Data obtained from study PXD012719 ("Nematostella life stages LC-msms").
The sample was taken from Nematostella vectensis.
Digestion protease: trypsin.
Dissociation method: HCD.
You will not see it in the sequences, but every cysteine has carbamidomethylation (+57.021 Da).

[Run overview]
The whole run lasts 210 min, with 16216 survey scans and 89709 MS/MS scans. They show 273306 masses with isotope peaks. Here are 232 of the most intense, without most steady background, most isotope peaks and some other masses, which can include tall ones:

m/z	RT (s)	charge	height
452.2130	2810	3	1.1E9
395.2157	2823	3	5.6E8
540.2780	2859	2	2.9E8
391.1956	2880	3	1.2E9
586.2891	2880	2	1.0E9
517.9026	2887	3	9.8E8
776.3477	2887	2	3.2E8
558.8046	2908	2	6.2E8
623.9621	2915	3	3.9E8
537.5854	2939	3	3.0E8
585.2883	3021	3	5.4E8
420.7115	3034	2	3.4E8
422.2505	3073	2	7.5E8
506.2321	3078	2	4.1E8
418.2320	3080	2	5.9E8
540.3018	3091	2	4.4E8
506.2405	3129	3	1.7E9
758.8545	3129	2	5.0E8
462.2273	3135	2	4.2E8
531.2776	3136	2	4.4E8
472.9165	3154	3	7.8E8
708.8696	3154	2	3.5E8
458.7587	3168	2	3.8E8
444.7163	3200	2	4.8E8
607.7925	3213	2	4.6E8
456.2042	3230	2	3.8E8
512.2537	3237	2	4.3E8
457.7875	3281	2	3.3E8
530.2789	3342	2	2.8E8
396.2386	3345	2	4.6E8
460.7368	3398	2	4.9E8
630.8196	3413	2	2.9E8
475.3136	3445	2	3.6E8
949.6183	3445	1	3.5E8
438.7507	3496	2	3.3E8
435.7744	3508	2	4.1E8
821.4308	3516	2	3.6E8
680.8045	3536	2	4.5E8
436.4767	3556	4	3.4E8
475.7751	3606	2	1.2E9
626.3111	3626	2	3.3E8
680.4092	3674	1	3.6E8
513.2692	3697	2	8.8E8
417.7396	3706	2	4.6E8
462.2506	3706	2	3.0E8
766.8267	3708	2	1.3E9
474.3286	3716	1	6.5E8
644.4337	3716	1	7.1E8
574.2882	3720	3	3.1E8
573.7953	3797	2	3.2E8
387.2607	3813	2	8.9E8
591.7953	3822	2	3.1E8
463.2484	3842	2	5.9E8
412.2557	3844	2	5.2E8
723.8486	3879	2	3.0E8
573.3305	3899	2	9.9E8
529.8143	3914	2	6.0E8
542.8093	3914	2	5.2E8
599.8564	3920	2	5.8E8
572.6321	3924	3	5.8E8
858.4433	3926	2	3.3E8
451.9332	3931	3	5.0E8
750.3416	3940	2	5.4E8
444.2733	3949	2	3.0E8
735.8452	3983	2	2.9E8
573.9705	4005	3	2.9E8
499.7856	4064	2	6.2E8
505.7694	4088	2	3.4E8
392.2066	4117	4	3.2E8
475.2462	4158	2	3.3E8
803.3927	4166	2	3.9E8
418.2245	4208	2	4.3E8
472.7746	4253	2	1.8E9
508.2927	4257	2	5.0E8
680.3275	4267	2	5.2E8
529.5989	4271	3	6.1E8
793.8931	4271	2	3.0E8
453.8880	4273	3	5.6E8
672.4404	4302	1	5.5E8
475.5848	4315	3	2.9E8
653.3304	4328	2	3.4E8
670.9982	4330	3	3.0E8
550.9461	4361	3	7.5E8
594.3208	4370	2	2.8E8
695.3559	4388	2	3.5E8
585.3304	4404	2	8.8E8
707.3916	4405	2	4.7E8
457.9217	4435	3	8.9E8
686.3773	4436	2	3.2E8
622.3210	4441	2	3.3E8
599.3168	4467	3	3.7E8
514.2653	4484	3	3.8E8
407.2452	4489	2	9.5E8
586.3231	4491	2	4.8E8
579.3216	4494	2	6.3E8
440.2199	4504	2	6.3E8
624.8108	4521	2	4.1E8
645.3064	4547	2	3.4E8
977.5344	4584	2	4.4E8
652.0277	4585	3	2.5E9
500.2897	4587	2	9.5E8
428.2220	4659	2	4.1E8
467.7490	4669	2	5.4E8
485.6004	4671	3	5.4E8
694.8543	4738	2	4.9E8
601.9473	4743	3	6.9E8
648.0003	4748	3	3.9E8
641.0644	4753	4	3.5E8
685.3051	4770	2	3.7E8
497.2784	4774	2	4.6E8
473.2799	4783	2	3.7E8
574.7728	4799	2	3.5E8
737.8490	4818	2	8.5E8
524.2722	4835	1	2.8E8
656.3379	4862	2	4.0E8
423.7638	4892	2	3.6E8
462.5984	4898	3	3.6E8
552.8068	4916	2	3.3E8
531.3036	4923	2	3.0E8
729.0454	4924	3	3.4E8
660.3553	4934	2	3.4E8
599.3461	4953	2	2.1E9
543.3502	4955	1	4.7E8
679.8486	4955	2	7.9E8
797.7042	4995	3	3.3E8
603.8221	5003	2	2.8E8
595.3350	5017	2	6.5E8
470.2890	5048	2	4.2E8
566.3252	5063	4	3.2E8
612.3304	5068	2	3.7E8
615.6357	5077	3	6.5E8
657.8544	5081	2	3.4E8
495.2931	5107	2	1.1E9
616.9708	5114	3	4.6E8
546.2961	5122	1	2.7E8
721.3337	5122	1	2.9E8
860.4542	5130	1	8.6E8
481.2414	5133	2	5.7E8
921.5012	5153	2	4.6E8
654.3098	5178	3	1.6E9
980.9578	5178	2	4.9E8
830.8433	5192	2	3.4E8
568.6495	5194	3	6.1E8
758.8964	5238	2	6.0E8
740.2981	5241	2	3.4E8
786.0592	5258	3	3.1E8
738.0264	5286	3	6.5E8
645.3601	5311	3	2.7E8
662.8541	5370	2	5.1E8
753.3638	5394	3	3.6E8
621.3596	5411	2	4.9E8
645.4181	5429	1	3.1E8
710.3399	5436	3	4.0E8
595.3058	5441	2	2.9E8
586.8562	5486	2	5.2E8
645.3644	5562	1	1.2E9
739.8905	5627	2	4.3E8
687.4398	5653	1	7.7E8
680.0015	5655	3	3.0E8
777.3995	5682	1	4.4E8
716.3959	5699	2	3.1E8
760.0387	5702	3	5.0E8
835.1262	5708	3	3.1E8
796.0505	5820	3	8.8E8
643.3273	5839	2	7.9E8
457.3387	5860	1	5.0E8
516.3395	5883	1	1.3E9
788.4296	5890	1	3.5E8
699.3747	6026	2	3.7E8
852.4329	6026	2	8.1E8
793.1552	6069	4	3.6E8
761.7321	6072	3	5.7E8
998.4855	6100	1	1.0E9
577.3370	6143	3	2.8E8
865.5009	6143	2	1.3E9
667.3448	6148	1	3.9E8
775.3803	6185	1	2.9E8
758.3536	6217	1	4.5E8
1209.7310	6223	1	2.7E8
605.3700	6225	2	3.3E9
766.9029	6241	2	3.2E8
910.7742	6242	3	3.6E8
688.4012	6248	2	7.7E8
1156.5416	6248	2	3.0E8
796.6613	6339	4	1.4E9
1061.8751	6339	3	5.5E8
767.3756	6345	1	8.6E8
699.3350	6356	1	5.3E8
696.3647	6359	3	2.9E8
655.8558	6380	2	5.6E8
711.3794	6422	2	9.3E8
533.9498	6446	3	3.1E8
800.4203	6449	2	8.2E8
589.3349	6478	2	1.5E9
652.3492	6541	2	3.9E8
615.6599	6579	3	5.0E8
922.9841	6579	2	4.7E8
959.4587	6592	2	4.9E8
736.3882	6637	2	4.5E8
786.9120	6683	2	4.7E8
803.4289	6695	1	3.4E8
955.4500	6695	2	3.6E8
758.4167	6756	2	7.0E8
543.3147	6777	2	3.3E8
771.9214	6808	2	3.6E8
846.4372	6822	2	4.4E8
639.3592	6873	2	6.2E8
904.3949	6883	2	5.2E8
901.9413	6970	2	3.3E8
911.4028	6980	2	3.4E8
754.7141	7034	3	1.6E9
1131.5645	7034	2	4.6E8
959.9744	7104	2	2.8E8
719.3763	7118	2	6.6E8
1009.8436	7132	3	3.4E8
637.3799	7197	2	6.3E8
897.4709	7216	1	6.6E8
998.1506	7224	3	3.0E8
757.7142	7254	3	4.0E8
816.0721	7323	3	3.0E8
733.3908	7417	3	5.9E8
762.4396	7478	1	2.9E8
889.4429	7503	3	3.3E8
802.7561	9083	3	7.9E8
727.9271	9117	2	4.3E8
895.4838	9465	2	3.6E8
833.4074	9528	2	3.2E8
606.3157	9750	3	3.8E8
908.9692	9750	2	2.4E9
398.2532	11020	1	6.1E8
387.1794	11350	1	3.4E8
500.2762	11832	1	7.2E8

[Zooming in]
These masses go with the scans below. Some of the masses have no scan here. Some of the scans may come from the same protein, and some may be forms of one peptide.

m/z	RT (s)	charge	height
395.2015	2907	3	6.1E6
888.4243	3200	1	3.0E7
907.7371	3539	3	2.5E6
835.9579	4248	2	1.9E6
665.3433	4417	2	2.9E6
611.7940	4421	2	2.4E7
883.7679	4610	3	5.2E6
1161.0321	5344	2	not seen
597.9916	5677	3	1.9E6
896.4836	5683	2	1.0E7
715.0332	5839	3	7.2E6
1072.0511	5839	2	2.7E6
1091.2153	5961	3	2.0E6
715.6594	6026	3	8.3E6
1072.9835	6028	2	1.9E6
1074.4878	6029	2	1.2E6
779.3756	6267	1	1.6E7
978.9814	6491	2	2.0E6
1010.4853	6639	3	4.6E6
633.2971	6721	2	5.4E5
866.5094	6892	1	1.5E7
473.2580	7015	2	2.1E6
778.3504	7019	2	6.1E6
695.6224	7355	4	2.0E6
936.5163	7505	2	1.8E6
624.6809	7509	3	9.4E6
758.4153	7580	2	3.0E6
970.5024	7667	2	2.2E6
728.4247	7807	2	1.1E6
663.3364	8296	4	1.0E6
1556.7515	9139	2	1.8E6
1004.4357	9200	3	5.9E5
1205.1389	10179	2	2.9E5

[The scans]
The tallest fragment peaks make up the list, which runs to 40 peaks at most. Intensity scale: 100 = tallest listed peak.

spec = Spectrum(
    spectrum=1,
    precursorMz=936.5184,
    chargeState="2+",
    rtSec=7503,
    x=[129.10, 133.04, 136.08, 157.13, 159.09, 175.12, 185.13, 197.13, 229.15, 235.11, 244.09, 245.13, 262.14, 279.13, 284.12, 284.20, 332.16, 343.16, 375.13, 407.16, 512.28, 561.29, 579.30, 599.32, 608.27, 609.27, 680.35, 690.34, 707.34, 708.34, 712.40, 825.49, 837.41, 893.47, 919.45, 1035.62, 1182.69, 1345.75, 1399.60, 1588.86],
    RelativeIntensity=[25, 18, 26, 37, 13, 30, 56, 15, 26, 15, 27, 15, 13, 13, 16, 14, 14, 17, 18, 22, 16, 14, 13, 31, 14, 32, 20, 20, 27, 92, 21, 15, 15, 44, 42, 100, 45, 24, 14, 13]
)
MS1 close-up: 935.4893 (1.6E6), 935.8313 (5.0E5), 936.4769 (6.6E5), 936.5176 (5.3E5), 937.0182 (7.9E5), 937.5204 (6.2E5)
Peak annotations:
129.10 y(1)-18
136.08 Y immonium
157.13 a(2)
185.13 b(2)
244.09 int(DQ)
245.13 int(FP)
262.14 y(2)
284.20 b(3)
343.16 int(VDQ)
407.16 int(DQY)
512.28 y(4)
599.32 y(5)
690.34 b(6)
712.40 y(6)
825.49 y(7)
837.41 b(7)
1035.62 y(9)
1182.69 y(10)
1345.75 y(11)
1588.86 y(13)
Likeliest peptide: ALVDQYFPIIISHLDK
Match confidence: 0.99
Alternative assignments: n/a
Protein: Prosaposin (NEMVEDRAFT_v1g244035, A7SAT7)

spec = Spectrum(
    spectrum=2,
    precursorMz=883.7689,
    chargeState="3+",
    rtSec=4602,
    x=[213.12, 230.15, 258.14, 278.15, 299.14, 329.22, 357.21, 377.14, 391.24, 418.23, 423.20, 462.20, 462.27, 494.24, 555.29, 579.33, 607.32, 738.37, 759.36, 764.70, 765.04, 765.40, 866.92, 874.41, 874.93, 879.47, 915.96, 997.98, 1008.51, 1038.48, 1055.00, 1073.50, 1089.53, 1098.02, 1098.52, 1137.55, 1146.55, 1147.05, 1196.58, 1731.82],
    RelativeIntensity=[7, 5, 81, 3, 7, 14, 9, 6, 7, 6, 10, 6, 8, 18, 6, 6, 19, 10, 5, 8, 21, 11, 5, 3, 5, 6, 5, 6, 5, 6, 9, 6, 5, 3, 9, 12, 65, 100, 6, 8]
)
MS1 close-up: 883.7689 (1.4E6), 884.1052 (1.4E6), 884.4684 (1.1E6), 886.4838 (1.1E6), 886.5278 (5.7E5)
Peak annotations: no ion series assigned
Likeliest peptide: no reliable match

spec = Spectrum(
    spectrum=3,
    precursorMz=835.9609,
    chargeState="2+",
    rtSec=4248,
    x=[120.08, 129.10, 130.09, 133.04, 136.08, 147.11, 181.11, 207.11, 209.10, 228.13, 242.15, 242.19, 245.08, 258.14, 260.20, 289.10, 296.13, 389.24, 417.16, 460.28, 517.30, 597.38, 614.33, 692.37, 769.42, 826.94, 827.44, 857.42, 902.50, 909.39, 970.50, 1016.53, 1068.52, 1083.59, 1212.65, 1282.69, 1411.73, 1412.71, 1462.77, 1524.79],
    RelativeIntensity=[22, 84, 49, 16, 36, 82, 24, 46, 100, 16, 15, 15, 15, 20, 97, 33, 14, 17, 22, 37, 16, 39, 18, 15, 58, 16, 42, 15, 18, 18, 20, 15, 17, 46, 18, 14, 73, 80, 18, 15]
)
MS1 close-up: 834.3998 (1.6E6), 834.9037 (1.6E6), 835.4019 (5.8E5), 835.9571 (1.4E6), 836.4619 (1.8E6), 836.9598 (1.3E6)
Peak annotations:
129.10 y(1)-18
130.09 y(1)-17
147.11 y(1)
242.15 int(IQ)
242.19 y(2)-18
260.20 y(2)
389.24 y(3)
460.28 y(4)
597.38 b(5)
692.37 y(13)-18(2+)
769.42 b(7)
826.94 parent-18(2+)
827.44 parent-17(2+)
902.50 y(8)
970.50 b(9)
1083.59 b(10)
1282.69 b(12)
1411.73 b(13)
1524.79 b(14)
Likeliest peptide: IRDVIGDNSIQAEIK
Match confidence: 0.98
Alternative assignments: n/a
Protein: Prosaposin (NEMVEDRAFT_v1g244035, A7SAT7)

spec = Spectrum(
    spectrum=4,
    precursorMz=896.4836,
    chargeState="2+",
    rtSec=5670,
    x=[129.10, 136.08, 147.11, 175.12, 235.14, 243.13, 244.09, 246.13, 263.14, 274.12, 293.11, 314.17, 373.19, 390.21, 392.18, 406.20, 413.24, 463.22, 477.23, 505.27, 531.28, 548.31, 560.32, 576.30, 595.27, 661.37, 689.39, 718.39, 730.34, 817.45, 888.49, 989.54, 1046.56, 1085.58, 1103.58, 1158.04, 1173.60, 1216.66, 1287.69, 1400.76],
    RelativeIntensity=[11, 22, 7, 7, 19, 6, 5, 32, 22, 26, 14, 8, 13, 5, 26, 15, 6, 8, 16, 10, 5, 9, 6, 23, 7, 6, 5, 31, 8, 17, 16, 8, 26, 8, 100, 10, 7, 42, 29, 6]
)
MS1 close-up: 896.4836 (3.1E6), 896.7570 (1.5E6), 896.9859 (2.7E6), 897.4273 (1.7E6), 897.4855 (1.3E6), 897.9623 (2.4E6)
Peak annotations:
136.08 Y immonium
175.12 y(1)
235.14 a(2)
243.13 int(EL)
263.14 b(2)
293.11 int(YE)
314.17 int(ELA)
373.19 y(3)-17
390.21 y(3)
392.18 b(3)
406.20 int(YEL)
477.23 int(YELA)
505.27 b(4)
548.31 a(5)
560.32 y(5)
576.30 b(5)
661.37 y(6)
689.39 b(6)
718.39 y(7)
817.45 y(8)
888.49 y(9)
989.54 y(10)
1046.56 y(11)
1085.58 y(12)-18
1103.58 y(12)
1216.66 y(13)
1287.69 y(14)
Likeliest peptide: VYELAIGGTAVGTGLNTR
Match confidence: 0.99
Alternative assignments: n/a
Protein: fumarate hydratase (NEMVEDRAFT_v1g237597, A7SYK1)

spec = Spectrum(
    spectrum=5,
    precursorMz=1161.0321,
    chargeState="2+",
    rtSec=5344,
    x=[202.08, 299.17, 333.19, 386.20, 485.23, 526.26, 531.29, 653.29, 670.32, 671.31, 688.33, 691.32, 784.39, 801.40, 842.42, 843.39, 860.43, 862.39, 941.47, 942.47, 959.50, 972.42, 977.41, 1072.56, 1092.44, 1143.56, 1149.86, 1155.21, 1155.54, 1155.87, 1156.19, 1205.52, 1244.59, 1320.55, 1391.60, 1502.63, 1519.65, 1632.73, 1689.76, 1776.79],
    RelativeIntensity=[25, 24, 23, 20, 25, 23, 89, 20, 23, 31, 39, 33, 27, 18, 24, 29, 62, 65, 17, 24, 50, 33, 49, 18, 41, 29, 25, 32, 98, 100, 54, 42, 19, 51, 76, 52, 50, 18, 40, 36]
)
Peak annotations:
202.08 int(NS)
299.17 b(3)
333.19 y(2)
386.20 b(4)
526.26 b(6)-18
531.29 y(4)
670.32 b(8)-18
688.33 b(8)
691.32 y(5)
784.39 b(9)-17
801.40 b(9)
862.39 y(7)
977.41 y(8)
1092.44 y(9)
1205.52 y(10)
1320.55 y(11)
1391.60 y(12)
1502.63 y(13)-17
1519.65 y(13)
1632.73 y(14)
1689.76 y(15)
1776.79 y(16)
Likeliest peptide: ALNSSASGIQADLDDGNCPTWK at M+1
Match confidence: 0.99
Alternative assignments: n/a
Protein: malate synthase (NEMVEDRAFT_v1g107098, A7S756)

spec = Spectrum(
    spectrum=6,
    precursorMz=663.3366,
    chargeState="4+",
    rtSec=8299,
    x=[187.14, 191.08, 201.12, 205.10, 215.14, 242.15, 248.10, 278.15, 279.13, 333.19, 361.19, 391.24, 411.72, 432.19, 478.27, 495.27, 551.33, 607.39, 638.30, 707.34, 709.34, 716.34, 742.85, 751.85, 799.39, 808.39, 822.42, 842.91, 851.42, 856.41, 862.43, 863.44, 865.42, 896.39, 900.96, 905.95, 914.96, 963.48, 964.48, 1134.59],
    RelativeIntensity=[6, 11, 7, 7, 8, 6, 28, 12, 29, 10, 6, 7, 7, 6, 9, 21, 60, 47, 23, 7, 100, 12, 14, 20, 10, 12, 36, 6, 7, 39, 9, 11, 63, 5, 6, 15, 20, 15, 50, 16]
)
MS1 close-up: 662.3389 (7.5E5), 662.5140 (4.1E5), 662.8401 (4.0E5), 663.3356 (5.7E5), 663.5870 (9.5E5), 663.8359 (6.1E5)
Peak annotations:
201.12 int(SL)
242.15 int(GLA)
278.15 y(2)
391.24 y(3)
411.72 y(7)(2+)
432.19 int(IACS)
478.27 y(4)
638.30 y(5)
707.34 b(14)-18(2+)
709.34 y(6)
716.34 b(14)(2+)
742.85 b(15)-18(2+)
751.85 b(15)(2+)
799.39 b(16)-18(2+)
808.39 b(16)(2+)
822.42 y(7)
856.41 b(17)-18(2+)
865.42 b(17)(2+)
896.39 b(9)
905.95 b(18)-18(2+)
914.96 b(18)(2+)
Likeliest peptide: EGLAAHDAMVELHGALNVIACSLMK
Match confidence: 0.90
Alternative assignments: n/a
Protein: fumarate hydratase (NEMVEDRAFT_v1g237597, A7SYK1)

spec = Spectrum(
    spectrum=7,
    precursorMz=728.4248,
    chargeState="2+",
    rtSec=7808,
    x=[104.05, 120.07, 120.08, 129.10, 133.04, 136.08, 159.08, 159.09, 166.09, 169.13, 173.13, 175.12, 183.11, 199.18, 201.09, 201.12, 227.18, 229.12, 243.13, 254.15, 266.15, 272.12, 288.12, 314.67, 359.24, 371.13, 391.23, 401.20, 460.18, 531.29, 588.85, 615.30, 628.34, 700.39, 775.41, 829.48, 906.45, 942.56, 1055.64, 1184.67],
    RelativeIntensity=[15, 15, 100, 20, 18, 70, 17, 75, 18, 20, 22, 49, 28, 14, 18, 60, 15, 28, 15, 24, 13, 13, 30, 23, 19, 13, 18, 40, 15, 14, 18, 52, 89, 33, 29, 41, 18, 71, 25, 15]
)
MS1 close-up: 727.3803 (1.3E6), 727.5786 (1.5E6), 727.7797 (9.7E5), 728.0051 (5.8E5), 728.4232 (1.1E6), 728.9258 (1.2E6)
Peak annotations:
173.13 a(2)
175.12 y(1)
183.11 b(2)-18
201.12 b(2)
254.15 b(3)-18
288.12 int(SAE)
359.24 y(3)
401.20 b(4)
829.48 y(7)
942.56 y(8)
1055.64 y(9)
Likeliest peptide: ISAEILEELVLAR
Match confidence: 0.99
Alternative assignments: n/a
Protein: malate synthase (NEMVEDRAFT_v1g107098, A7S756)

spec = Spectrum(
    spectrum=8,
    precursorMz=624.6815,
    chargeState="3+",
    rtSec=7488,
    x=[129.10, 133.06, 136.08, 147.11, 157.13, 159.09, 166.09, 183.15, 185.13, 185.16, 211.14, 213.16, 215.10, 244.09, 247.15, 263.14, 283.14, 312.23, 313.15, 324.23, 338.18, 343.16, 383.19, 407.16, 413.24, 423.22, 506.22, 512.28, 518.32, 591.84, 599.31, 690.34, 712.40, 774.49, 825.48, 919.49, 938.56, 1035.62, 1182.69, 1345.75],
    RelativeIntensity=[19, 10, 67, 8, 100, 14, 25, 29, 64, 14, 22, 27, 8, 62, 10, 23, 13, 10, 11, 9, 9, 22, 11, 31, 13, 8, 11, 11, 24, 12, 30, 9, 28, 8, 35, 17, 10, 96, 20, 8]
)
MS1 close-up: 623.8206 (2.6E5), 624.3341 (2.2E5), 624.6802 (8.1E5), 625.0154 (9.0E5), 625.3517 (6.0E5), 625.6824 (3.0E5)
Same neutral mass as scan 1, in a different charge state and at about the same time. Recurring here: that scan's b(6), y(4), y(5), y(6), y(7), y(9), y(10) and y(11).
Peak annotations:
129.10 y(1)-18
136.08 Y immonium
147.11 y(1)
157.13 a(2)
183.15 int(PI-28)
185.13 b(2)
185.16 int(LV-28)
211.14 int(PI)
213.16 int(LV)
215.10 int(VD)
244.09 int(DQ)
324.23 int(PII)
338.18 int(ISH)
343.16 int(VDQ)
407.16 int(DQY)
413.24 y(7)(2+)
506.22 int(VDQY)
512.28 y(4)
518.32 y(9)(2+)
591.84 y(10)(2+)
599.31 y(5)
690.34 b(6)
712.40 y(6)
825.48 y(7)
938.56 y(8)
1035.62 y(9)
1182.69 y(10)
1345.75 y(11)
Likeliest peptide: ALVDQYFPIIISHLDK
Match confidence: 0.99
Alternative assignments: n/a
Protein: Prosaposin (NEMVEDRAFT_v1g244035, A7SAT7)

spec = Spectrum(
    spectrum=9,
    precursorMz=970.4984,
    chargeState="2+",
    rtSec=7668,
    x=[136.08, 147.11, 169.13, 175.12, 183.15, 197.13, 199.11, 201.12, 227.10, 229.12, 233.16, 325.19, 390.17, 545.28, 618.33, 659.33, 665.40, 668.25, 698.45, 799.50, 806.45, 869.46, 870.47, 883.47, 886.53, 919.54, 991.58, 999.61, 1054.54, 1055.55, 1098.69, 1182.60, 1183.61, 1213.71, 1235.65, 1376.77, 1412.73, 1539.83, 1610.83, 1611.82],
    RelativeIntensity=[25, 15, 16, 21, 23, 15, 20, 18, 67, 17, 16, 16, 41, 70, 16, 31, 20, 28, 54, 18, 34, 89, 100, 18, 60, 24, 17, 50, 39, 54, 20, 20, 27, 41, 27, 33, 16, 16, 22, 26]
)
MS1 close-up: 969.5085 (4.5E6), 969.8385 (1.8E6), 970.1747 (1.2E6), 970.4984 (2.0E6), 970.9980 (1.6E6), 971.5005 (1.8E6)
Peak annotations:
136.08 Y immonium
147.11 y(1)
390.17 int(PEY)
668.25 int(PEYYD)
698.45 y(6)
799.50 y(7)
883.47 y(15)(2+)
886.53 y(8)
999.61 y(9)
1213.71 y(11)
1376.77 y(12)
1539.83 y(13)
Likeliest peptide: SSPEYYDVISTPIDLLK
Match confidence: 0.99
Alternative assignments: n/a
Protein: Polybromo-1 (NEMVEDRAFT_v1g127783, A7SQM8)

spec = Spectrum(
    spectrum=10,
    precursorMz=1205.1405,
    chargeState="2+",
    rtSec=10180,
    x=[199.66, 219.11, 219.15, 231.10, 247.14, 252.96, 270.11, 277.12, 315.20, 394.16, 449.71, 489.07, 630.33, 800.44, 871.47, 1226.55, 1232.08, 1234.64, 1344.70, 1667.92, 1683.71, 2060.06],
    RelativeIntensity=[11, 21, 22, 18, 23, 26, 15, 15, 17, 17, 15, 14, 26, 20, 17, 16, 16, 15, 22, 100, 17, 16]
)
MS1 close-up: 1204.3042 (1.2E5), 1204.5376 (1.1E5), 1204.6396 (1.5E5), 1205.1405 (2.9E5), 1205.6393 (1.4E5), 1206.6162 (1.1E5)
Peak annotations:
219.15 a(2)
247.14 b(2)
315.20 y(3)
394.16 int(TEY)
1344.70 y(12)
1667.92 y(15)
Likeliest peptide: FVTEYTPIIMSLLLEEVDPAK at M+1
Match confidence: 0.60
Alternative assignments: n/a
Protein: Prosaposin (NEMVEDRAFT_v1g244035, A7SAT7), if the peptide is right

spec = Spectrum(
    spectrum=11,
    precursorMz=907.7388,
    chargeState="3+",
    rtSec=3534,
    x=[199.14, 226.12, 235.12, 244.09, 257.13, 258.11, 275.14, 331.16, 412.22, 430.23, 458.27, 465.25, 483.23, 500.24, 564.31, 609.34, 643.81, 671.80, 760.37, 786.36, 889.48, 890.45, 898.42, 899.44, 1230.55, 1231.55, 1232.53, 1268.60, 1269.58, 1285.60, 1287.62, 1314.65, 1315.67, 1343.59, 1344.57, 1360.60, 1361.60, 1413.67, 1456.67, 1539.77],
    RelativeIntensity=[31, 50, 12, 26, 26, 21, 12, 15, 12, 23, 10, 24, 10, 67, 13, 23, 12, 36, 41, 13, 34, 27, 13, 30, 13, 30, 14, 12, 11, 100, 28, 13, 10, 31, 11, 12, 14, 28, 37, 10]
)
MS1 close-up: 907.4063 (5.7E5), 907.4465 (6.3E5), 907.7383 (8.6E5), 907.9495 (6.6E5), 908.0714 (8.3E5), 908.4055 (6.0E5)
Peak annotations: no ion series assigned
Likeliest peptide: none found

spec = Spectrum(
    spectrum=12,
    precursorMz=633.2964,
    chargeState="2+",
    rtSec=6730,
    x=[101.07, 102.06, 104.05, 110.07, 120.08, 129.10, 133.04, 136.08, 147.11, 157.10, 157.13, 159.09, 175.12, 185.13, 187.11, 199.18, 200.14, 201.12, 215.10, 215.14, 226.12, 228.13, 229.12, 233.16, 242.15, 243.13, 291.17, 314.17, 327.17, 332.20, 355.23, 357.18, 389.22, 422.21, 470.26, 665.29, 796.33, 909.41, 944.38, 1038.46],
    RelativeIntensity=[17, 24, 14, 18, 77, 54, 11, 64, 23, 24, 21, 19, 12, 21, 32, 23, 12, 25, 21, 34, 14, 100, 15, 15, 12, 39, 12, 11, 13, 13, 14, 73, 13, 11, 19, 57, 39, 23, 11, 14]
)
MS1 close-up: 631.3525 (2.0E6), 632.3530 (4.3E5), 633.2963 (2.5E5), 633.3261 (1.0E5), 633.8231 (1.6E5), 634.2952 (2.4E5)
Peak annotations:
102.06 E immonium
104.05 M immonium
129.10 y(1)-18
147.11 y(1)
200.14 a(2)
228.13 b(2)
291.17 y(3)
357.18 b(3)
422.21 y(4)
470.26 b(4)
665.29 y(7)
796.33 y(8)
909.41 y(9)
1038.46 y(10)
Likeliest peptide: [Carbamyl]-AIELMGGEMGSK
Match confidence: 0.85
Alternative assignments: n/a
Protein: fumarate hydratase (NEMVEDRAFT_v1g237597, A7SYK1)

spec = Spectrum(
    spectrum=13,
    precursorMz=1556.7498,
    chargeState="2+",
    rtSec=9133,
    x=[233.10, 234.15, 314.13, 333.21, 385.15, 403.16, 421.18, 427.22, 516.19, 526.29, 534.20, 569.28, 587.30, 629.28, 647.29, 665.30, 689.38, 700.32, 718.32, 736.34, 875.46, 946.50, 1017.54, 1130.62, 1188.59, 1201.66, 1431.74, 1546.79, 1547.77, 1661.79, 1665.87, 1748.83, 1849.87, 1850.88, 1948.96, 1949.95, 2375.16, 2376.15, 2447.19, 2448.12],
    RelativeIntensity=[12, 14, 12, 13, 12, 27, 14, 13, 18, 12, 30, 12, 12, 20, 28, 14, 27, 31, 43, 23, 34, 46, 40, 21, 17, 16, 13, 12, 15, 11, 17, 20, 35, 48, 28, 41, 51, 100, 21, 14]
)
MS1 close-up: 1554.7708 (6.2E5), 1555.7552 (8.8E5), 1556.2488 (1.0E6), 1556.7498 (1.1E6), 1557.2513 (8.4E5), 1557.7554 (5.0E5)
Peak annotations: no ion series assigned
Likeliest peptide: unknown

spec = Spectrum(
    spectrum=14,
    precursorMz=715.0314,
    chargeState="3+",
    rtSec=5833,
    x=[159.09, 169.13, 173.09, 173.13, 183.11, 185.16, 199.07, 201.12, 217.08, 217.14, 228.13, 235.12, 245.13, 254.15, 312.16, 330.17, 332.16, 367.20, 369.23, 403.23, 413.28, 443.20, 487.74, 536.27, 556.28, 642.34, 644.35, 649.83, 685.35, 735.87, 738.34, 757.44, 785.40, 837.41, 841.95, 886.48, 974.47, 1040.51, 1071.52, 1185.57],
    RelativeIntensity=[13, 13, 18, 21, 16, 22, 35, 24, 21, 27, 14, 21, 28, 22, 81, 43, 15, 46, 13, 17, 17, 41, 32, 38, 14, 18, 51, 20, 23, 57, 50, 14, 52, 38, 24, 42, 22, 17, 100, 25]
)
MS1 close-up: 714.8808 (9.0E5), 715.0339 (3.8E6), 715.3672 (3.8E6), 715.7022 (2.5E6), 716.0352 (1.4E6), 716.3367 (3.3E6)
Peak annotations:
173.09 int(TA)
199.07 b(2)-18
201.12 y(2)-17
217.08 b(2)
217.14 int(LM-28)
228.13 int(LN)
235.12 int(PH)
245.13 int(LM)
312.16 b(3)-18
330.17 b(3)
332.16 int(SLM)
403.23 y(4)
443.20 b(4)-18
487.74 y(9)(2+)
536.27 y(10)(2+)
556.28 b(5)-18
649.83 y(12)(2+)
685.35 y(13)(2+)
735.87 y(14)(2+)
738.34 y(7)
785.40 y(15)(2+)
837.41 y(8)
841.95 y(16)(2+)
974.47 y(9)
1071.52 y(10)
1185.57 y(11)
Likeliest peptide: ESLMLVTALNPHVGYDNAAK
Match confidence: 0.99
Alternative assignments: n/a
Protein: fumarate hydratase (NEMVEDRAFT_v1g237597, A7SYK1)

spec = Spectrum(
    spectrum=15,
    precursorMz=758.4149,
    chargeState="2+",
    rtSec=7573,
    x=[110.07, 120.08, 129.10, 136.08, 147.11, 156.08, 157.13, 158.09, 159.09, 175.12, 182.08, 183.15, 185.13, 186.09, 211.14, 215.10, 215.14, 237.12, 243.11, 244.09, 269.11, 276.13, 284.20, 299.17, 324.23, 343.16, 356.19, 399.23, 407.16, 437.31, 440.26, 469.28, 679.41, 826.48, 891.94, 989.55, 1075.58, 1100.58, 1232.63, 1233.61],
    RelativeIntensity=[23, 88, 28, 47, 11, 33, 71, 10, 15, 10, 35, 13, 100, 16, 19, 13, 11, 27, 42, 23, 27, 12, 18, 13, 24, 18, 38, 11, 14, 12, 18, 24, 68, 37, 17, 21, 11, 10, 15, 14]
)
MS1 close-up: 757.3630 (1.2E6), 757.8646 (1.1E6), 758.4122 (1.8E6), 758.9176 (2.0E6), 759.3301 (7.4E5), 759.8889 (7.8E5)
Against scan 1, this peptide measures about 356.21 Da lighter. The peaks in common include that scan's b(2) and b(3). Moved by the same mass: scan 1's y(4) to 156.08 (y(1) here), y(5) to 243.11 (y(2) here), y(6) to 356.19 (y(3) here), y(7) to 469.28 (y(4) here), y(9) to 679.41 (y(6) here).
Peak annotations:
110.07 H immonium
120.08 F immonium
136.08 Y immonium
156.08 y(1)
157.13 a(2)
183.15 int(PI-28)
185.13 b(2)
211.14 int(PI)
215.10 int(VD)
243.11 y(2)
244.09 int(DQ)
284.20 b(3)
324.23 int(PII)
343.16 int(VDQ)
356.19 y(3)
399.23 b(4)
407.16 int(DQY)
437.31 int(PIII)
469.28 y(4)
679.41 y(6)
826.48 y(7)
989.55 y(8)
1100.58 y(9)-17
1232.63 y(10)
Likeliest peptide: ALVDQYFPIIISH
Match confidence: 0.99
Alternative assignments: n/a
Protein: Prosaposin (NEMVEDRAFT_v1g244035, A7SAT7)

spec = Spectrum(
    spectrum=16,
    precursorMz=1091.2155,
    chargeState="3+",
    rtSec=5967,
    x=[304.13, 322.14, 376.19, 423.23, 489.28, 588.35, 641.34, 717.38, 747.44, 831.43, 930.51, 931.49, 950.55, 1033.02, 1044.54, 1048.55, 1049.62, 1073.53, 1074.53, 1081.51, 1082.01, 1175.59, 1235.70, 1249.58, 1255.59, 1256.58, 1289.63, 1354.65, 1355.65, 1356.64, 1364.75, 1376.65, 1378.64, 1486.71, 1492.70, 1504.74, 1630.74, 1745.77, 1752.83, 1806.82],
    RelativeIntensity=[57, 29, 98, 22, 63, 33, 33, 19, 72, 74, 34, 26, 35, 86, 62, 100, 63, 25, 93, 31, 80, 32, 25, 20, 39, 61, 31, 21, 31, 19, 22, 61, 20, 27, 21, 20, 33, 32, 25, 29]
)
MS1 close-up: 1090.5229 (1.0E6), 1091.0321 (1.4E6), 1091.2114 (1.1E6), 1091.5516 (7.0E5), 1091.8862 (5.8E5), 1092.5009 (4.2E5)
Peak annotations:
376.19 y(3)
489.28 y(4)
588.35 y(5)
641.34 b(5)
717.38 y(6)
831.43 y(7)
930.51 y(8)
950.55 b(8)
1044.54 y(9)
1048.55 b(19)(2+)
1049.62 b(9)
1175.59 y(10)
1235.70 b(10)
1289.63 y(11)
1376.65 y(12)
1486.71 y(13)-18
1504.74 y(13)
1806.82 y(17)
Likeliest peptide: LKDHFPLVVWQTGSGTQSNMNVNEVISNR at M+1
Match confidence: 0.90
Alternative assignments: n/a
Protein: fumarate hydratase (NEMVEDRAFT_v1g237597, A7SYK1)

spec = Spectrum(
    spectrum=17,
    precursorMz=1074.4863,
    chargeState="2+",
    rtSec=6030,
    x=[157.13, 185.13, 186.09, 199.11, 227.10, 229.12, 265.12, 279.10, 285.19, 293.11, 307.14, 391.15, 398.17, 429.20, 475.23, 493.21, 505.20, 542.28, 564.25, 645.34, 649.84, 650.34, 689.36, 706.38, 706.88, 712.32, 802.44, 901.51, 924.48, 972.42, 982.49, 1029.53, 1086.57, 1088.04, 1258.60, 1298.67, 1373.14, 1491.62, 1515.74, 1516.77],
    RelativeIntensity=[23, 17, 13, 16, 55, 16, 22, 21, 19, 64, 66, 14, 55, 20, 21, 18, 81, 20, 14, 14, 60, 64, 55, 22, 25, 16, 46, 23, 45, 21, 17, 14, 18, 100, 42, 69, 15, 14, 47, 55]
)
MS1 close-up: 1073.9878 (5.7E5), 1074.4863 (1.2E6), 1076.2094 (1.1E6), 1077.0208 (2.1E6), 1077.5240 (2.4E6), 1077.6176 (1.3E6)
Peak annotations:
157.13 a(2)
185.13 b(2)
307.14 y(2)
493.21 y(4)
542.28 b(5)
564.25 y(5)
972.42 y(9)
Likeliest peptide: AILDEICDKDGGFFAGECK at M+3
Match confidence: 0.90
Alternative assignments: n/a
Protein: Prosaposin (NEMVEDRAFT_v1g244035, A7SAT7)

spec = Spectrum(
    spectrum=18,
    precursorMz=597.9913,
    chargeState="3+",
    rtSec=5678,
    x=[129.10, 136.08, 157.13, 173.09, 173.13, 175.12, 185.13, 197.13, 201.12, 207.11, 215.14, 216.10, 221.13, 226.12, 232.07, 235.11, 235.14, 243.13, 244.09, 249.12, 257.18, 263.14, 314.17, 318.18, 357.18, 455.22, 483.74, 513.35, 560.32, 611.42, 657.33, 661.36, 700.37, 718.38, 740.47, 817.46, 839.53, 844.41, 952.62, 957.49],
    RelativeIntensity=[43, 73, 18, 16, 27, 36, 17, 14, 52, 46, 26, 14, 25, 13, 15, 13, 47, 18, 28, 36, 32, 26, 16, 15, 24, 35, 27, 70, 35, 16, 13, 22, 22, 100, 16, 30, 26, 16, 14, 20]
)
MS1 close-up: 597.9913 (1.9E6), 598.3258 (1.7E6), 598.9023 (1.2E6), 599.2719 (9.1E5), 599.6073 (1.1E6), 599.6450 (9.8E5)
Same neutral mass as scan 4, in a different charge state and at about the same time. The peaks in common include that scan's b(2), y(1), y(5), y(6), y(7) and y(8).
Peak annotations:
136.08 Y immonium
175.12 y(1)
216.10 int(GGT)
235.14 a(2)
263.14 b(2)
314.17 int(ELA)
560.32 y(5)
661.36 y(6)
700.37 y(7)-18
718.38 y(7)
817.46 y(8)
Likeliest peptide: VYELAIGGTAVGTGLNTR
Match confidence: 0.90
Alternative assignments: n/a
Protein: fumarate hydratase (NEMVEDRAFT_v1g237597, A7SYK1)

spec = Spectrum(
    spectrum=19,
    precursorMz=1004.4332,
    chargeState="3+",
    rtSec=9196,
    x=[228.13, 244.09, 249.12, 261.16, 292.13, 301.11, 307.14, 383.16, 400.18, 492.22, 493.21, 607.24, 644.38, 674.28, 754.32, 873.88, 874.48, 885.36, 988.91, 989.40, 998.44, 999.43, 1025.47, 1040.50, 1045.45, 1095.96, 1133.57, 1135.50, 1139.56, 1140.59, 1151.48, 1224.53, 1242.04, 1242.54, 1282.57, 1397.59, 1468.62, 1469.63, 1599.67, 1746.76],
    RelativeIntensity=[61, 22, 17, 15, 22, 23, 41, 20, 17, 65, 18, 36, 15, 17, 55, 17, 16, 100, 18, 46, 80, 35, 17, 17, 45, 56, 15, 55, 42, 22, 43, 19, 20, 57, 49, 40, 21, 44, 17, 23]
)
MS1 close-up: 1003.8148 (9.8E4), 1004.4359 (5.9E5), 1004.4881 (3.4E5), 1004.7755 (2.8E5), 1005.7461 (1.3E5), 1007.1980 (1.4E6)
Peak annotations:
228.13 b(2)
244.09 int(DQ)
292.13 int(QY)
301.11 int(GDQ)
307.14 y(2)
383.16 b(4)-17
400.18 b(4)
492.22 y(4)
607.24 y(5)
674.28 b(6)-17
754.32 y(6)
873.88 y(14)(2+)
885.36 y(7)
988.91 y(16)(2+)
998.44 y(8)
1045.45 y(17)(2+)
1095.96 y(18)(2+)
1135.50 y(9)
1151.48 y(19)-17(2+)
1282.57 y(10)
1397.59 y(11)
1468.62 y(12)
1469.63 y(12)+i
1599.67 y(13)
1746.76 y(14)
Likeliest peptide: LNGDQYQTLDDFMADFHLMFDNACK at M+2
Match confidence: 0.95
Alternative assignments: n/a
Protein: Polybromo-1 (NEMVEDRAFT_v1g127783, A7SQM8)

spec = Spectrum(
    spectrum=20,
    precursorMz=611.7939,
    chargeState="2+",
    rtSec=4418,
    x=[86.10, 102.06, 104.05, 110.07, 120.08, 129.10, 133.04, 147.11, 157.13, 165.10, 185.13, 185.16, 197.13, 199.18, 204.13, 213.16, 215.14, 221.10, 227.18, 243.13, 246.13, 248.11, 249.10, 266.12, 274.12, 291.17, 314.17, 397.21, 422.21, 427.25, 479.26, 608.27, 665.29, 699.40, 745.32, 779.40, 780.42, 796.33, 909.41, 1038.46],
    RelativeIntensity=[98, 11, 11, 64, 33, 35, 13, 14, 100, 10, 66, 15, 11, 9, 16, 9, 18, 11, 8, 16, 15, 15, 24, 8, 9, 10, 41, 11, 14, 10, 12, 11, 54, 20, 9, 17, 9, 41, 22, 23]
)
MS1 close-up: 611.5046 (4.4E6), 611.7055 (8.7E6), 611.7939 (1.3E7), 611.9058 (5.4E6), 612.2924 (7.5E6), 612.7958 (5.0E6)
Against scan 12, this peptide measures about 43.00 Da lighter. The peaks in common include scan 12's y(1), y(3), y(4), y(7), y(8), y(9) and y(10). Moved by the same mass: that scan's b(2) to 185.13, b(3) to 314.17, b(4) to 427.25.
Peak annotations:
86.10 L/I immonium
102.06 E immonium
104.05 M immonium
129.10 y(1)-18
147.11 y(1)
157.13 a(2)
185.13 b(2)
215.14 int(IE-28)
243.13 int(IE)
291.17 y(3)
314.17 b(3)
422.21 y(4)
427.25 b(4)
608.27 y(6)
665.29 y(7)
796.33 y(8)
909.41 y(9)
1038.46 y(10)
Likeliest peptide: AIELMGGEMGSK
Match confidence: 0.99
Alternative assignments: n/a
Protein: fumarate hydratase (NEMVEDRAFT_v1g237597, A7SYK1)

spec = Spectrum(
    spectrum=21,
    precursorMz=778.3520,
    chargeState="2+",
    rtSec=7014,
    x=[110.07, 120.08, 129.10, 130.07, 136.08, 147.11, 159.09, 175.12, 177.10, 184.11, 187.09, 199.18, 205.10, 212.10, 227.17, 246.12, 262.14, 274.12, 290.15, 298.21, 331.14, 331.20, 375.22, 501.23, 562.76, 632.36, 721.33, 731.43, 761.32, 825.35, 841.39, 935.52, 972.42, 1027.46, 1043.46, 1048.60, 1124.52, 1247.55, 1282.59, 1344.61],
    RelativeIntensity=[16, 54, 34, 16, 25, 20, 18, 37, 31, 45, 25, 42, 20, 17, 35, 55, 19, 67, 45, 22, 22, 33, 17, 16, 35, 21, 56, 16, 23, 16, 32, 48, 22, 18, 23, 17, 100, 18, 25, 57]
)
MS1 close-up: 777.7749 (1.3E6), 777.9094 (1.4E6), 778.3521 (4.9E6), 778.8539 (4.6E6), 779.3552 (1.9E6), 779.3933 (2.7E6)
Peak annotations:
120.08 F immonium
175.12 y(1)
184.11 a(2)
212.10 b(2)
290.15 y(2)
721.33 y(12)(2+)
825.35 y(6)
972.42 y(7)
1043.46 y(8)
1247.55 y(10)
1344.61 y(11)
Likeliest peptide: NPPGFAFCIFDDR
Match confidence: 0.70
Alternative assignments: NPPGFAFCVFEDR, probability 0.30
The evidence is split between these peptides.
Protein: RRM domain-containing protein (NEMVEDRAFT_v1g137713, A7SYA7), if the peptide is right
Probably mixed in: GFTNSLGFVSGIIDK, charge 2, m/z 777.91; its peaks: y(1) 147.11, b(2) 205.10, y(2) 262.14, y(3) 375.22, y(6) 632.36, y(9) 935.52, y(10) 1048.60

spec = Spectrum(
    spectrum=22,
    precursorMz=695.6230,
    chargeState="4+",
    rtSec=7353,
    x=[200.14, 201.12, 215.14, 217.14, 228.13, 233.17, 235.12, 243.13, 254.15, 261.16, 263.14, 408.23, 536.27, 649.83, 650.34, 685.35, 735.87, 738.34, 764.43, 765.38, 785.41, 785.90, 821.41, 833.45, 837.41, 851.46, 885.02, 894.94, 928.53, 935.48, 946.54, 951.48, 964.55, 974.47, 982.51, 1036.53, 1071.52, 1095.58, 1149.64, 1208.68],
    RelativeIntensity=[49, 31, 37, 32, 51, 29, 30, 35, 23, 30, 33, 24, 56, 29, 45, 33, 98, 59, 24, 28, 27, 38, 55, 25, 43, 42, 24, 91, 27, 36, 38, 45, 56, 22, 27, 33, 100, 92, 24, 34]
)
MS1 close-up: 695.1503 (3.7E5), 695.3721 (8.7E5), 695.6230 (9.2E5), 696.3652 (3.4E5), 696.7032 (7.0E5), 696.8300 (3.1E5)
Peak annotations:
200.14 y(2)-18
201.12 b(2)
228.13 int(LN)
235.12 int(PH)
254.15 b(3)-18
536.27 y(10)(2+)
649.83 y(12)(2+)
685.35 y(13)(2+)
735.87 y(14)(2+)
738.34 y(7)
764.43 b(7)
785.41 y(15)(2+)
785.90 y(15)(2+)+i
833.45 b(8)-18
837.41 y(8)
851.46 b(8)
946.54 b(9)-18
964.55 b(9)
974.47 y(9)
1071.52 y(10)
1095.58 b(10)
1208.68 b(11)
Likeliest peptide: ISALLHESLMLVTALNPHVGYDNAAK at M+2
Match confidence: 0.99
Alternative assignments: n/a
Protein: fumarate hydratase (NEMVEDRAFT_v1g237597, A7SYK1)

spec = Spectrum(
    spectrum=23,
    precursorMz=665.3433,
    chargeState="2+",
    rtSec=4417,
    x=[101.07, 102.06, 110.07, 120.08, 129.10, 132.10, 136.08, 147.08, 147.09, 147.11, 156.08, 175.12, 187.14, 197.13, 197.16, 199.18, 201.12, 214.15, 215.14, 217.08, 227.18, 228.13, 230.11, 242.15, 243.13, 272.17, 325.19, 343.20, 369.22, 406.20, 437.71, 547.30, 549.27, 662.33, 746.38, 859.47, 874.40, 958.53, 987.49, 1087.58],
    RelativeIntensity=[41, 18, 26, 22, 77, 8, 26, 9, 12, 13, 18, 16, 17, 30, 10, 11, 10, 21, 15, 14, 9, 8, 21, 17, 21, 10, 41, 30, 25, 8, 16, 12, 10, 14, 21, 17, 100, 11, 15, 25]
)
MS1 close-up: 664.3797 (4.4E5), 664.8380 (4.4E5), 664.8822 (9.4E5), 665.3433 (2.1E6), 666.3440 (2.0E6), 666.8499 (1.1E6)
Peak annotations:
101.07 Q immonium
120.08 F immonium
175.12 y(1)
187.14 a(2)
197.13 b(2)-18
214.15 int(QL-28)
215.14 b(2)
230.11 int(TQ)
242.15 int(QL)
272.17 y(2)
325.19 b(3)-18
343.20 b(3)
437.71 y(7)(2+)
547.30 y(4)
549.27 y(9)-18(2+)
662.33 y(5)
874.40 y(7)
987.49 y(8)
Likeliest peptide: ITQLPDDQFPR
Match confidence: 0.99
Alternative assignments: n/a
Protein: Secreted protein (NEMVEDRAFT_v1g244126, A7SBG0)

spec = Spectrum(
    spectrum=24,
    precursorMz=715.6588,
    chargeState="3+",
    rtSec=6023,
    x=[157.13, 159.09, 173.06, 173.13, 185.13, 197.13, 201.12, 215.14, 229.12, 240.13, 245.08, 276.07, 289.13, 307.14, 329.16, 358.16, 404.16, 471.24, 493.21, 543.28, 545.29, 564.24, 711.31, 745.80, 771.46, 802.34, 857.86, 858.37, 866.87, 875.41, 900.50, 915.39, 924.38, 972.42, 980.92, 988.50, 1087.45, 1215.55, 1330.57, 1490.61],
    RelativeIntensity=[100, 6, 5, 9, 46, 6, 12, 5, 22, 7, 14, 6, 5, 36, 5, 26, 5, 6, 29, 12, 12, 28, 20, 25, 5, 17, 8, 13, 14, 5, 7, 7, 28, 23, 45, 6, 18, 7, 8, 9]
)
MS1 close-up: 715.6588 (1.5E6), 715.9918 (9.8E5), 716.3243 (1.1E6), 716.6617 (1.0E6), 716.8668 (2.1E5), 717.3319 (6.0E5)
Peak annotations:
157.13 a(2)
173.06 int(DG)
185.13 b(2)
201.12 int(LD-28)
229.12 int(LD)
245.08 int(DE)
276.07 int(CD)
289.13 y(2)-18
307.14 y(2)
358.16 int(LDE)
404.16 int(CDK)
471.24 int(ILDE)
493.21 y(4)
564.24 y(5)
711.31 y(6)
745.80 y(13)(2+)
802.34 y(14)(2+)
857.86 y(15)-18(2+)
866.87 y(15)(2+)
915.39 y(8)
924.38 y(16)(2+)
972.42 y(9)
980.92 y(17)(2+)
1087.45 y(10)
1215.55 y(11)
1330.57 y(12)
1490.61 y(13)
Likeliest peptide: AILDEICDKDGGFFAGECK
Match confidence: 0.99
Alternative assignments: n/a
Protein: Prosaposin (NEMVEDRAFT_v1g244035, A7SAT7)

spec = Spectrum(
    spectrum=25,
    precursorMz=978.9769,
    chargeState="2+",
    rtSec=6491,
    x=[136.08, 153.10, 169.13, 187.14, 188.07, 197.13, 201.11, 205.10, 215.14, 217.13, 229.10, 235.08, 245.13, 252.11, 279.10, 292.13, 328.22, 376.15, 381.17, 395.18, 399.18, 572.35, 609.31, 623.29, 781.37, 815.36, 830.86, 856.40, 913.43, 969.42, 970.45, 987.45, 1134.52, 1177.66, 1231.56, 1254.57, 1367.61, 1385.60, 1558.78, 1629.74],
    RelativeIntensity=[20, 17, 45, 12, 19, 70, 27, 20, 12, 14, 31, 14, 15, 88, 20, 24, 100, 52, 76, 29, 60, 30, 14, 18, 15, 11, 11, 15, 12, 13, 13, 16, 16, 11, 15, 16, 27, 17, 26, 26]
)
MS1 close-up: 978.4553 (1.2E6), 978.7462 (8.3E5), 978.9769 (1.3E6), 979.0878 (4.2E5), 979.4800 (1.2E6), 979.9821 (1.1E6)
Peak annotations:
169.13 int(PV-28)
197.13 int(PV)
201.11 int(MP-28)
217.13 int(FP-28)
229.10 int(MP)
235.08 b(2)-17
245.13 int(FP)
252.11 b(2)
328.22 y(3)
381.17 b(3)-18
399.18 b(3)
572.35 y(5)
609.31 b(5)
781.37 b(7)
815.36 b(14)(2+)
913.43 b(16)(2+)
970.45 parent-17(2+)
1254.57 b(11)
1367.61 b(12)-18
1385.60 b(12)
1558.78 y(14)
1629.74 b(14)
Likeliest peptide: HNFPIGDESEKMPFPVI
Match confidence: 0.99
Alternative assignments: n/a
Protein: fumarate hydratase (NEMVEDRAFT_v1g237597, A7SYK1)

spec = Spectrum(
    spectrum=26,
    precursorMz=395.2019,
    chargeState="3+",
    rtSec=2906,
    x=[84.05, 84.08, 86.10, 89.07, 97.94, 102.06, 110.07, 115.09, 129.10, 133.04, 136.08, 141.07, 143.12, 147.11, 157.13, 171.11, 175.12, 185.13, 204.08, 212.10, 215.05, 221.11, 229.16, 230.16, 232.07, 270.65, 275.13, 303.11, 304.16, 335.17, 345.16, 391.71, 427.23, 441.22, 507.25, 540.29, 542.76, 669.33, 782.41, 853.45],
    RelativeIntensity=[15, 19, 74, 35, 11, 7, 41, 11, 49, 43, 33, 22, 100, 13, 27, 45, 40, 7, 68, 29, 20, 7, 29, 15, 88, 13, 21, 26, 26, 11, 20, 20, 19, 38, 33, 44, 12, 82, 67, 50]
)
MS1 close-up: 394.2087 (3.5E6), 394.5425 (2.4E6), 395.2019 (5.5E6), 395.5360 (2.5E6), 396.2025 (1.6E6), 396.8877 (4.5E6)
Peak annotations:
84.05 E-18 immonium
86.10 L/I immonium
102.06 E immonium
110.07 H immonium
133.04 C(cam) immonium
143.12 a(2)
157.13 int(AI-28)
171.11 b(2)
175.12 y(1)
185.13 int(AI)
204.08 int(AC-28)
221.11 y(3)(2+)
232.07 int(AC)
270.65 y(4)(2+)
303.11 int(ACA)
304.16 y(2)
335.17 y(5)(2+)
345.16 int(CAI)
391.71 y(6)(2+)
427.23 y(7)(2+)
441.22 y(3)
507.25 y(8)(2+)
540.29 y(4)
542.76 y(9)(2+)
669.33 y(5)
782.41 y(6)
853.45 y(7)
Likeliest peptide: VACAIEVHER
Match confidence: 0.99
Alternative assignments: n/a
Protein: fumarate hydratase (NEMVEDRAFT_v1g237597, A7SYK1)

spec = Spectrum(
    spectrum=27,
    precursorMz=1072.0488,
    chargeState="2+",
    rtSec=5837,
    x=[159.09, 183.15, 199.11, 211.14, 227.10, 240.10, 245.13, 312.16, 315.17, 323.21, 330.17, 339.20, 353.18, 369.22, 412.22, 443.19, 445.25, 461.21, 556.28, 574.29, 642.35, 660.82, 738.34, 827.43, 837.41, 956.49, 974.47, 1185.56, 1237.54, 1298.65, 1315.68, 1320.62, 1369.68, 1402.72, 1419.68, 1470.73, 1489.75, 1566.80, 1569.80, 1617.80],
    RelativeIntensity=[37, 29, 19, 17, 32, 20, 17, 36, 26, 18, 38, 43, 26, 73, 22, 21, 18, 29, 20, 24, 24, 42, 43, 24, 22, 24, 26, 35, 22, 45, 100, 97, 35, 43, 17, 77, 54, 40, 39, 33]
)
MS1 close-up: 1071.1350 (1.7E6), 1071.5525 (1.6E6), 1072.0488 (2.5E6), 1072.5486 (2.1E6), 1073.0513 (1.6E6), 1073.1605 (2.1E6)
The same neutral mass as scan 14, in a different charge state and at about the same time. The peaks in common include scan 14's b(3), y(7), y(8), y(9) and y(11).
Peak annotations:
312.16 b(3)-18
330.17 b(3)
443.19 b(4)-18
445.25 int(SLML)
461.21 b(4)
556.28 b(5)-18
574.29 b(5)
738.34 y(7)
827.43 b(8)-18
837.41 y(8)
974.47 y(9)
1185.56 y(11)
1298.65 y(12)
1369.68 y(13)
1470.73 y(14)
1569.80 y(15)
Likeliest peptide: ESLMLVTALNPHVGYDNAAK
Match confidence: 0.99
Alternative assignments: n/a
Protein: fumarate hydratase (NEMVEDRAFT_v1g237597, A7SYK1)

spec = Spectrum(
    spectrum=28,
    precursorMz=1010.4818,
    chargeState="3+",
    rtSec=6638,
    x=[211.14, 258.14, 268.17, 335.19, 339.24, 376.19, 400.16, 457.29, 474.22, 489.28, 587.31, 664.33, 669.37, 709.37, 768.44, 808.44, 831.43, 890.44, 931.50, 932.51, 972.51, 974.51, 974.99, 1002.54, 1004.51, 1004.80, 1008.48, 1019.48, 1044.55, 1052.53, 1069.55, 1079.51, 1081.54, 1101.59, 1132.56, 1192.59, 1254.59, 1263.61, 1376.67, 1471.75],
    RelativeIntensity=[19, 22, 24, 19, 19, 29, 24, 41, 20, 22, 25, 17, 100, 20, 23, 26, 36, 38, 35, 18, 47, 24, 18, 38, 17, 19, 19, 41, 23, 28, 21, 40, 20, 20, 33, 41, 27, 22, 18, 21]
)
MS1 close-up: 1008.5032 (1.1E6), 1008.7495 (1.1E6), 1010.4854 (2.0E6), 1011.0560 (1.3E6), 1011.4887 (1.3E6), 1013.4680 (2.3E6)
Peak annotations:
376.19 y(3)
400.16 b(3)
489.28 y(4)
709.37 b(6)
808.44 b(7)
831.43 y(7)
1004.80 parent-17(3+)
1044.55 y(9)
1263.61 b(11)-17
1376.67 y(12)
Likeliest peptide: DHFPLVVWQTGSGTQSNMNVNEVISNR
Match confidence: 0.90
Alternative assignments: n/a
Protein: fumarate hydratase (NEMVEDRAFT_v1g237597, A7SYK1)

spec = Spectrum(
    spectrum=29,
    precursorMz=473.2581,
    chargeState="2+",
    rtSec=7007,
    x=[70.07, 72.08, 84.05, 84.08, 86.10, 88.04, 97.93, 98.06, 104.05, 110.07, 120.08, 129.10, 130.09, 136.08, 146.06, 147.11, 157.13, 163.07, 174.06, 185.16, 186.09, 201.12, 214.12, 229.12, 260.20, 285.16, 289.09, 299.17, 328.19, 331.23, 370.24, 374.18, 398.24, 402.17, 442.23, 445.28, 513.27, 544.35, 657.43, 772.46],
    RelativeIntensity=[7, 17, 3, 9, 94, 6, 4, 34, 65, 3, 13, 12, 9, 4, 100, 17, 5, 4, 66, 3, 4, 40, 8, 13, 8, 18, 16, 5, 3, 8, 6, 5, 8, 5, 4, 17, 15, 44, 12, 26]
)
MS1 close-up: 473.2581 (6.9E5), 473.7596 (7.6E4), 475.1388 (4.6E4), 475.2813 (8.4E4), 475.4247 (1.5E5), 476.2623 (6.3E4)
Peak annotations:
84.08 K-17 immonium
86.10 L/I immonium
88.04 D immonium
104.05 M immonium
129.10 y(1)-18
130.09 y(1)-17
146.06 a(1)
147.11 y(1)
174.06 b(1)
260.20 y(2)
285.16 int(NLG)
289.09 b(2)
398.24 int(NLGL)
657.43 y(6)
772.46 y(7)
Likeliest peptide: [Acetyl]-MDNLGLLK
Match confidence: 0.25
Alternative assignments: [Acetyl]-MDLNGLLK, probability 0.20
Two adjacent residues could be the other way round.
Protein: Uncharacterized protein (NEMVEDRAFT_v1g242701, A7S407), if the peptide is right

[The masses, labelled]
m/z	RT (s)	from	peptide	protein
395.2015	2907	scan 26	VACAIEVHER	fumarate hydratase (A7SYK1)
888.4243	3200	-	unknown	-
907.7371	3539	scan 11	unknown	-
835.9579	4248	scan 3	IRDVIGDNSIQAEIK	Prosaposin (A7SAT7)
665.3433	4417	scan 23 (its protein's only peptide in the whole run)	ITQLPDDQFPR	Secreted protein (A7SBG0) (rests on one peptide)
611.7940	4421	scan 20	AIELMGGEMGSK	fumarate hydratase (A7SYK1)
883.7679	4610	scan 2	unknown	-
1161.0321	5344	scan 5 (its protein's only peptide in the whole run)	ALNSSASGIQADLDDGNCPTWK at M+1	malate synthase (A7S756) (rests on one peptide)
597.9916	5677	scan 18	VYELAIGGTAVGTGLNTR	fumarate hydratase (A7SYK1)
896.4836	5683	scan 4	VYELAIGGTAVGTGLNTR	fumarate hydratase (A7SYK1)
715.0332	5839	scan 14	ESLMLVTALNPHVGYDNAAK	fumarate hydratase (A7SYK1)
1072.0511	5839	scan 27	ESLMLVTALNPHVGYDNAAK	fumarate hydratase (A7SYK1)
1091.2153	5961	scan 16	LKDHFPLVVWQTGSGTQSNMNVNEVISNR at M+1	fumarate hydratase (A7SYK1)
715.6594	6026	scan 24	AILDEICDKDGGFFAGECK	Prosaposin (A7SAT7)
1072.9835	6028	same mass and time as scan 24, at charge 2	AILDEICDKDGGFFAGECK	Prosaposin (A7SAT7)
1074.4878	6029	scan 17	AILDEICDKDGGFFAGECK at M+3	Prosaposin (A7SAT7)
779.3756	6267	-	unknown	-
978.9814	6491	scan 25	HNFPIGDESEKMPFPVI	fumarate hydratase (A7SYK1)
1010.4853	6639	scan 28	DHFPLVVWQTGSGTQSNMNVNEVISNR	fumarate hydratase (A7SYK1)
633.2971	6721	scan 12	[Carbamyl]-AIELMGGEMGSK	fumarate hydratase (A7SYK1)
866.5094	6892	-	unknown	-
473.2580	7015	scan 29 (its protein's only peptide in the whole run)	[Acetyl]-MDNLGLLK (only a guess)	Uncharacterized protein (A7S407), if the peptide is right (rests on one peptide)
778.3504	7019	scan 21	NPPGFAFCIFDDR (uncertain)	RRM domain-containing protein (A7SYA7), if the peptide is right
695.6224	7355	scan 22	ISALLHESLMLVTALNPHVGYDNAAK at M+2	fumarate hydratase (A7SYK1)
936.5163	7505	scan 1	ALVDQYFPIIISHLDK	Prosaposin (A7SAT7)
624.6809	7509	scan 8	ALVDQYFPIIISHLDK	Prosaposin (A7SAT7)
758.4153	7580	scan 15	ALVDQYFPIIISH	Prosaposin (A7SAT7)
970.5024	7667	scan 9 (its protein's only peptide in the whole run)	SSPEYYDVISTPIDLLK	Polybromo-1 (A7SQM8) (rests on one peptide)
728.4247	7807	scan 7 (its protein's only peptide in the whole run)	ISAEILEELVLAR	malate synthase (A7S756) (rests on one peptide)
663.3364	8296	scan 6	EGLAAHDAMVELHGALNVIACSLMK	fumarate hydratase (A7SYK1)
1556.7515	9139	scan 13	unknown	-
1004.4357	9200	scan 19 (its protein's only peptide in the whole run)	LNGDQYQTLDDFMADFHLMFDNACK at M+2	Polybromo-1 (A7SQM8) (rests on one peptide)
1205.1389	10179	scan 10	FVTEYTPIIMSLLLEEVDPAK at M+1 (uncertain)	Prosaposin (A7SAT7), if the peptide is right

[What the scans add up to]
- Scans 1, 3, 8, 15, 17 and 24: 4 peptides of Prosaposin (NEMVEDRAFT_v1g244035, A7SAT7). These scans cover residues 85-103, 207-221 and 241-256 of its 376 residues. Scan 10 may belong here too.
- Scans 4, 6, 12, 14, 16, 18, 20, 22, 25, 26, 27 and 28: 9 peptides of fumarate hydratase (NEMVEDRAFT_v1g237597, A7SYK1). These scans cover residues 65-81, 120-160, 185-194, 257-274, 301-325 and 433-458 of its 498 residues.
- Scans 5 and 7: 2 peptides of malate synthase (NEMVEDRAFT_v1g107098, A7S756). These scans cover residues 97-118 and 488-500 of its 523 residues.
- Scans 9 and 19: 2 peptides of Polybromo-1 (NEMVEDRAFT_v1g127783, A7SQM8). These scans cover residues 48-64 and 672-696 of its 1541 residues.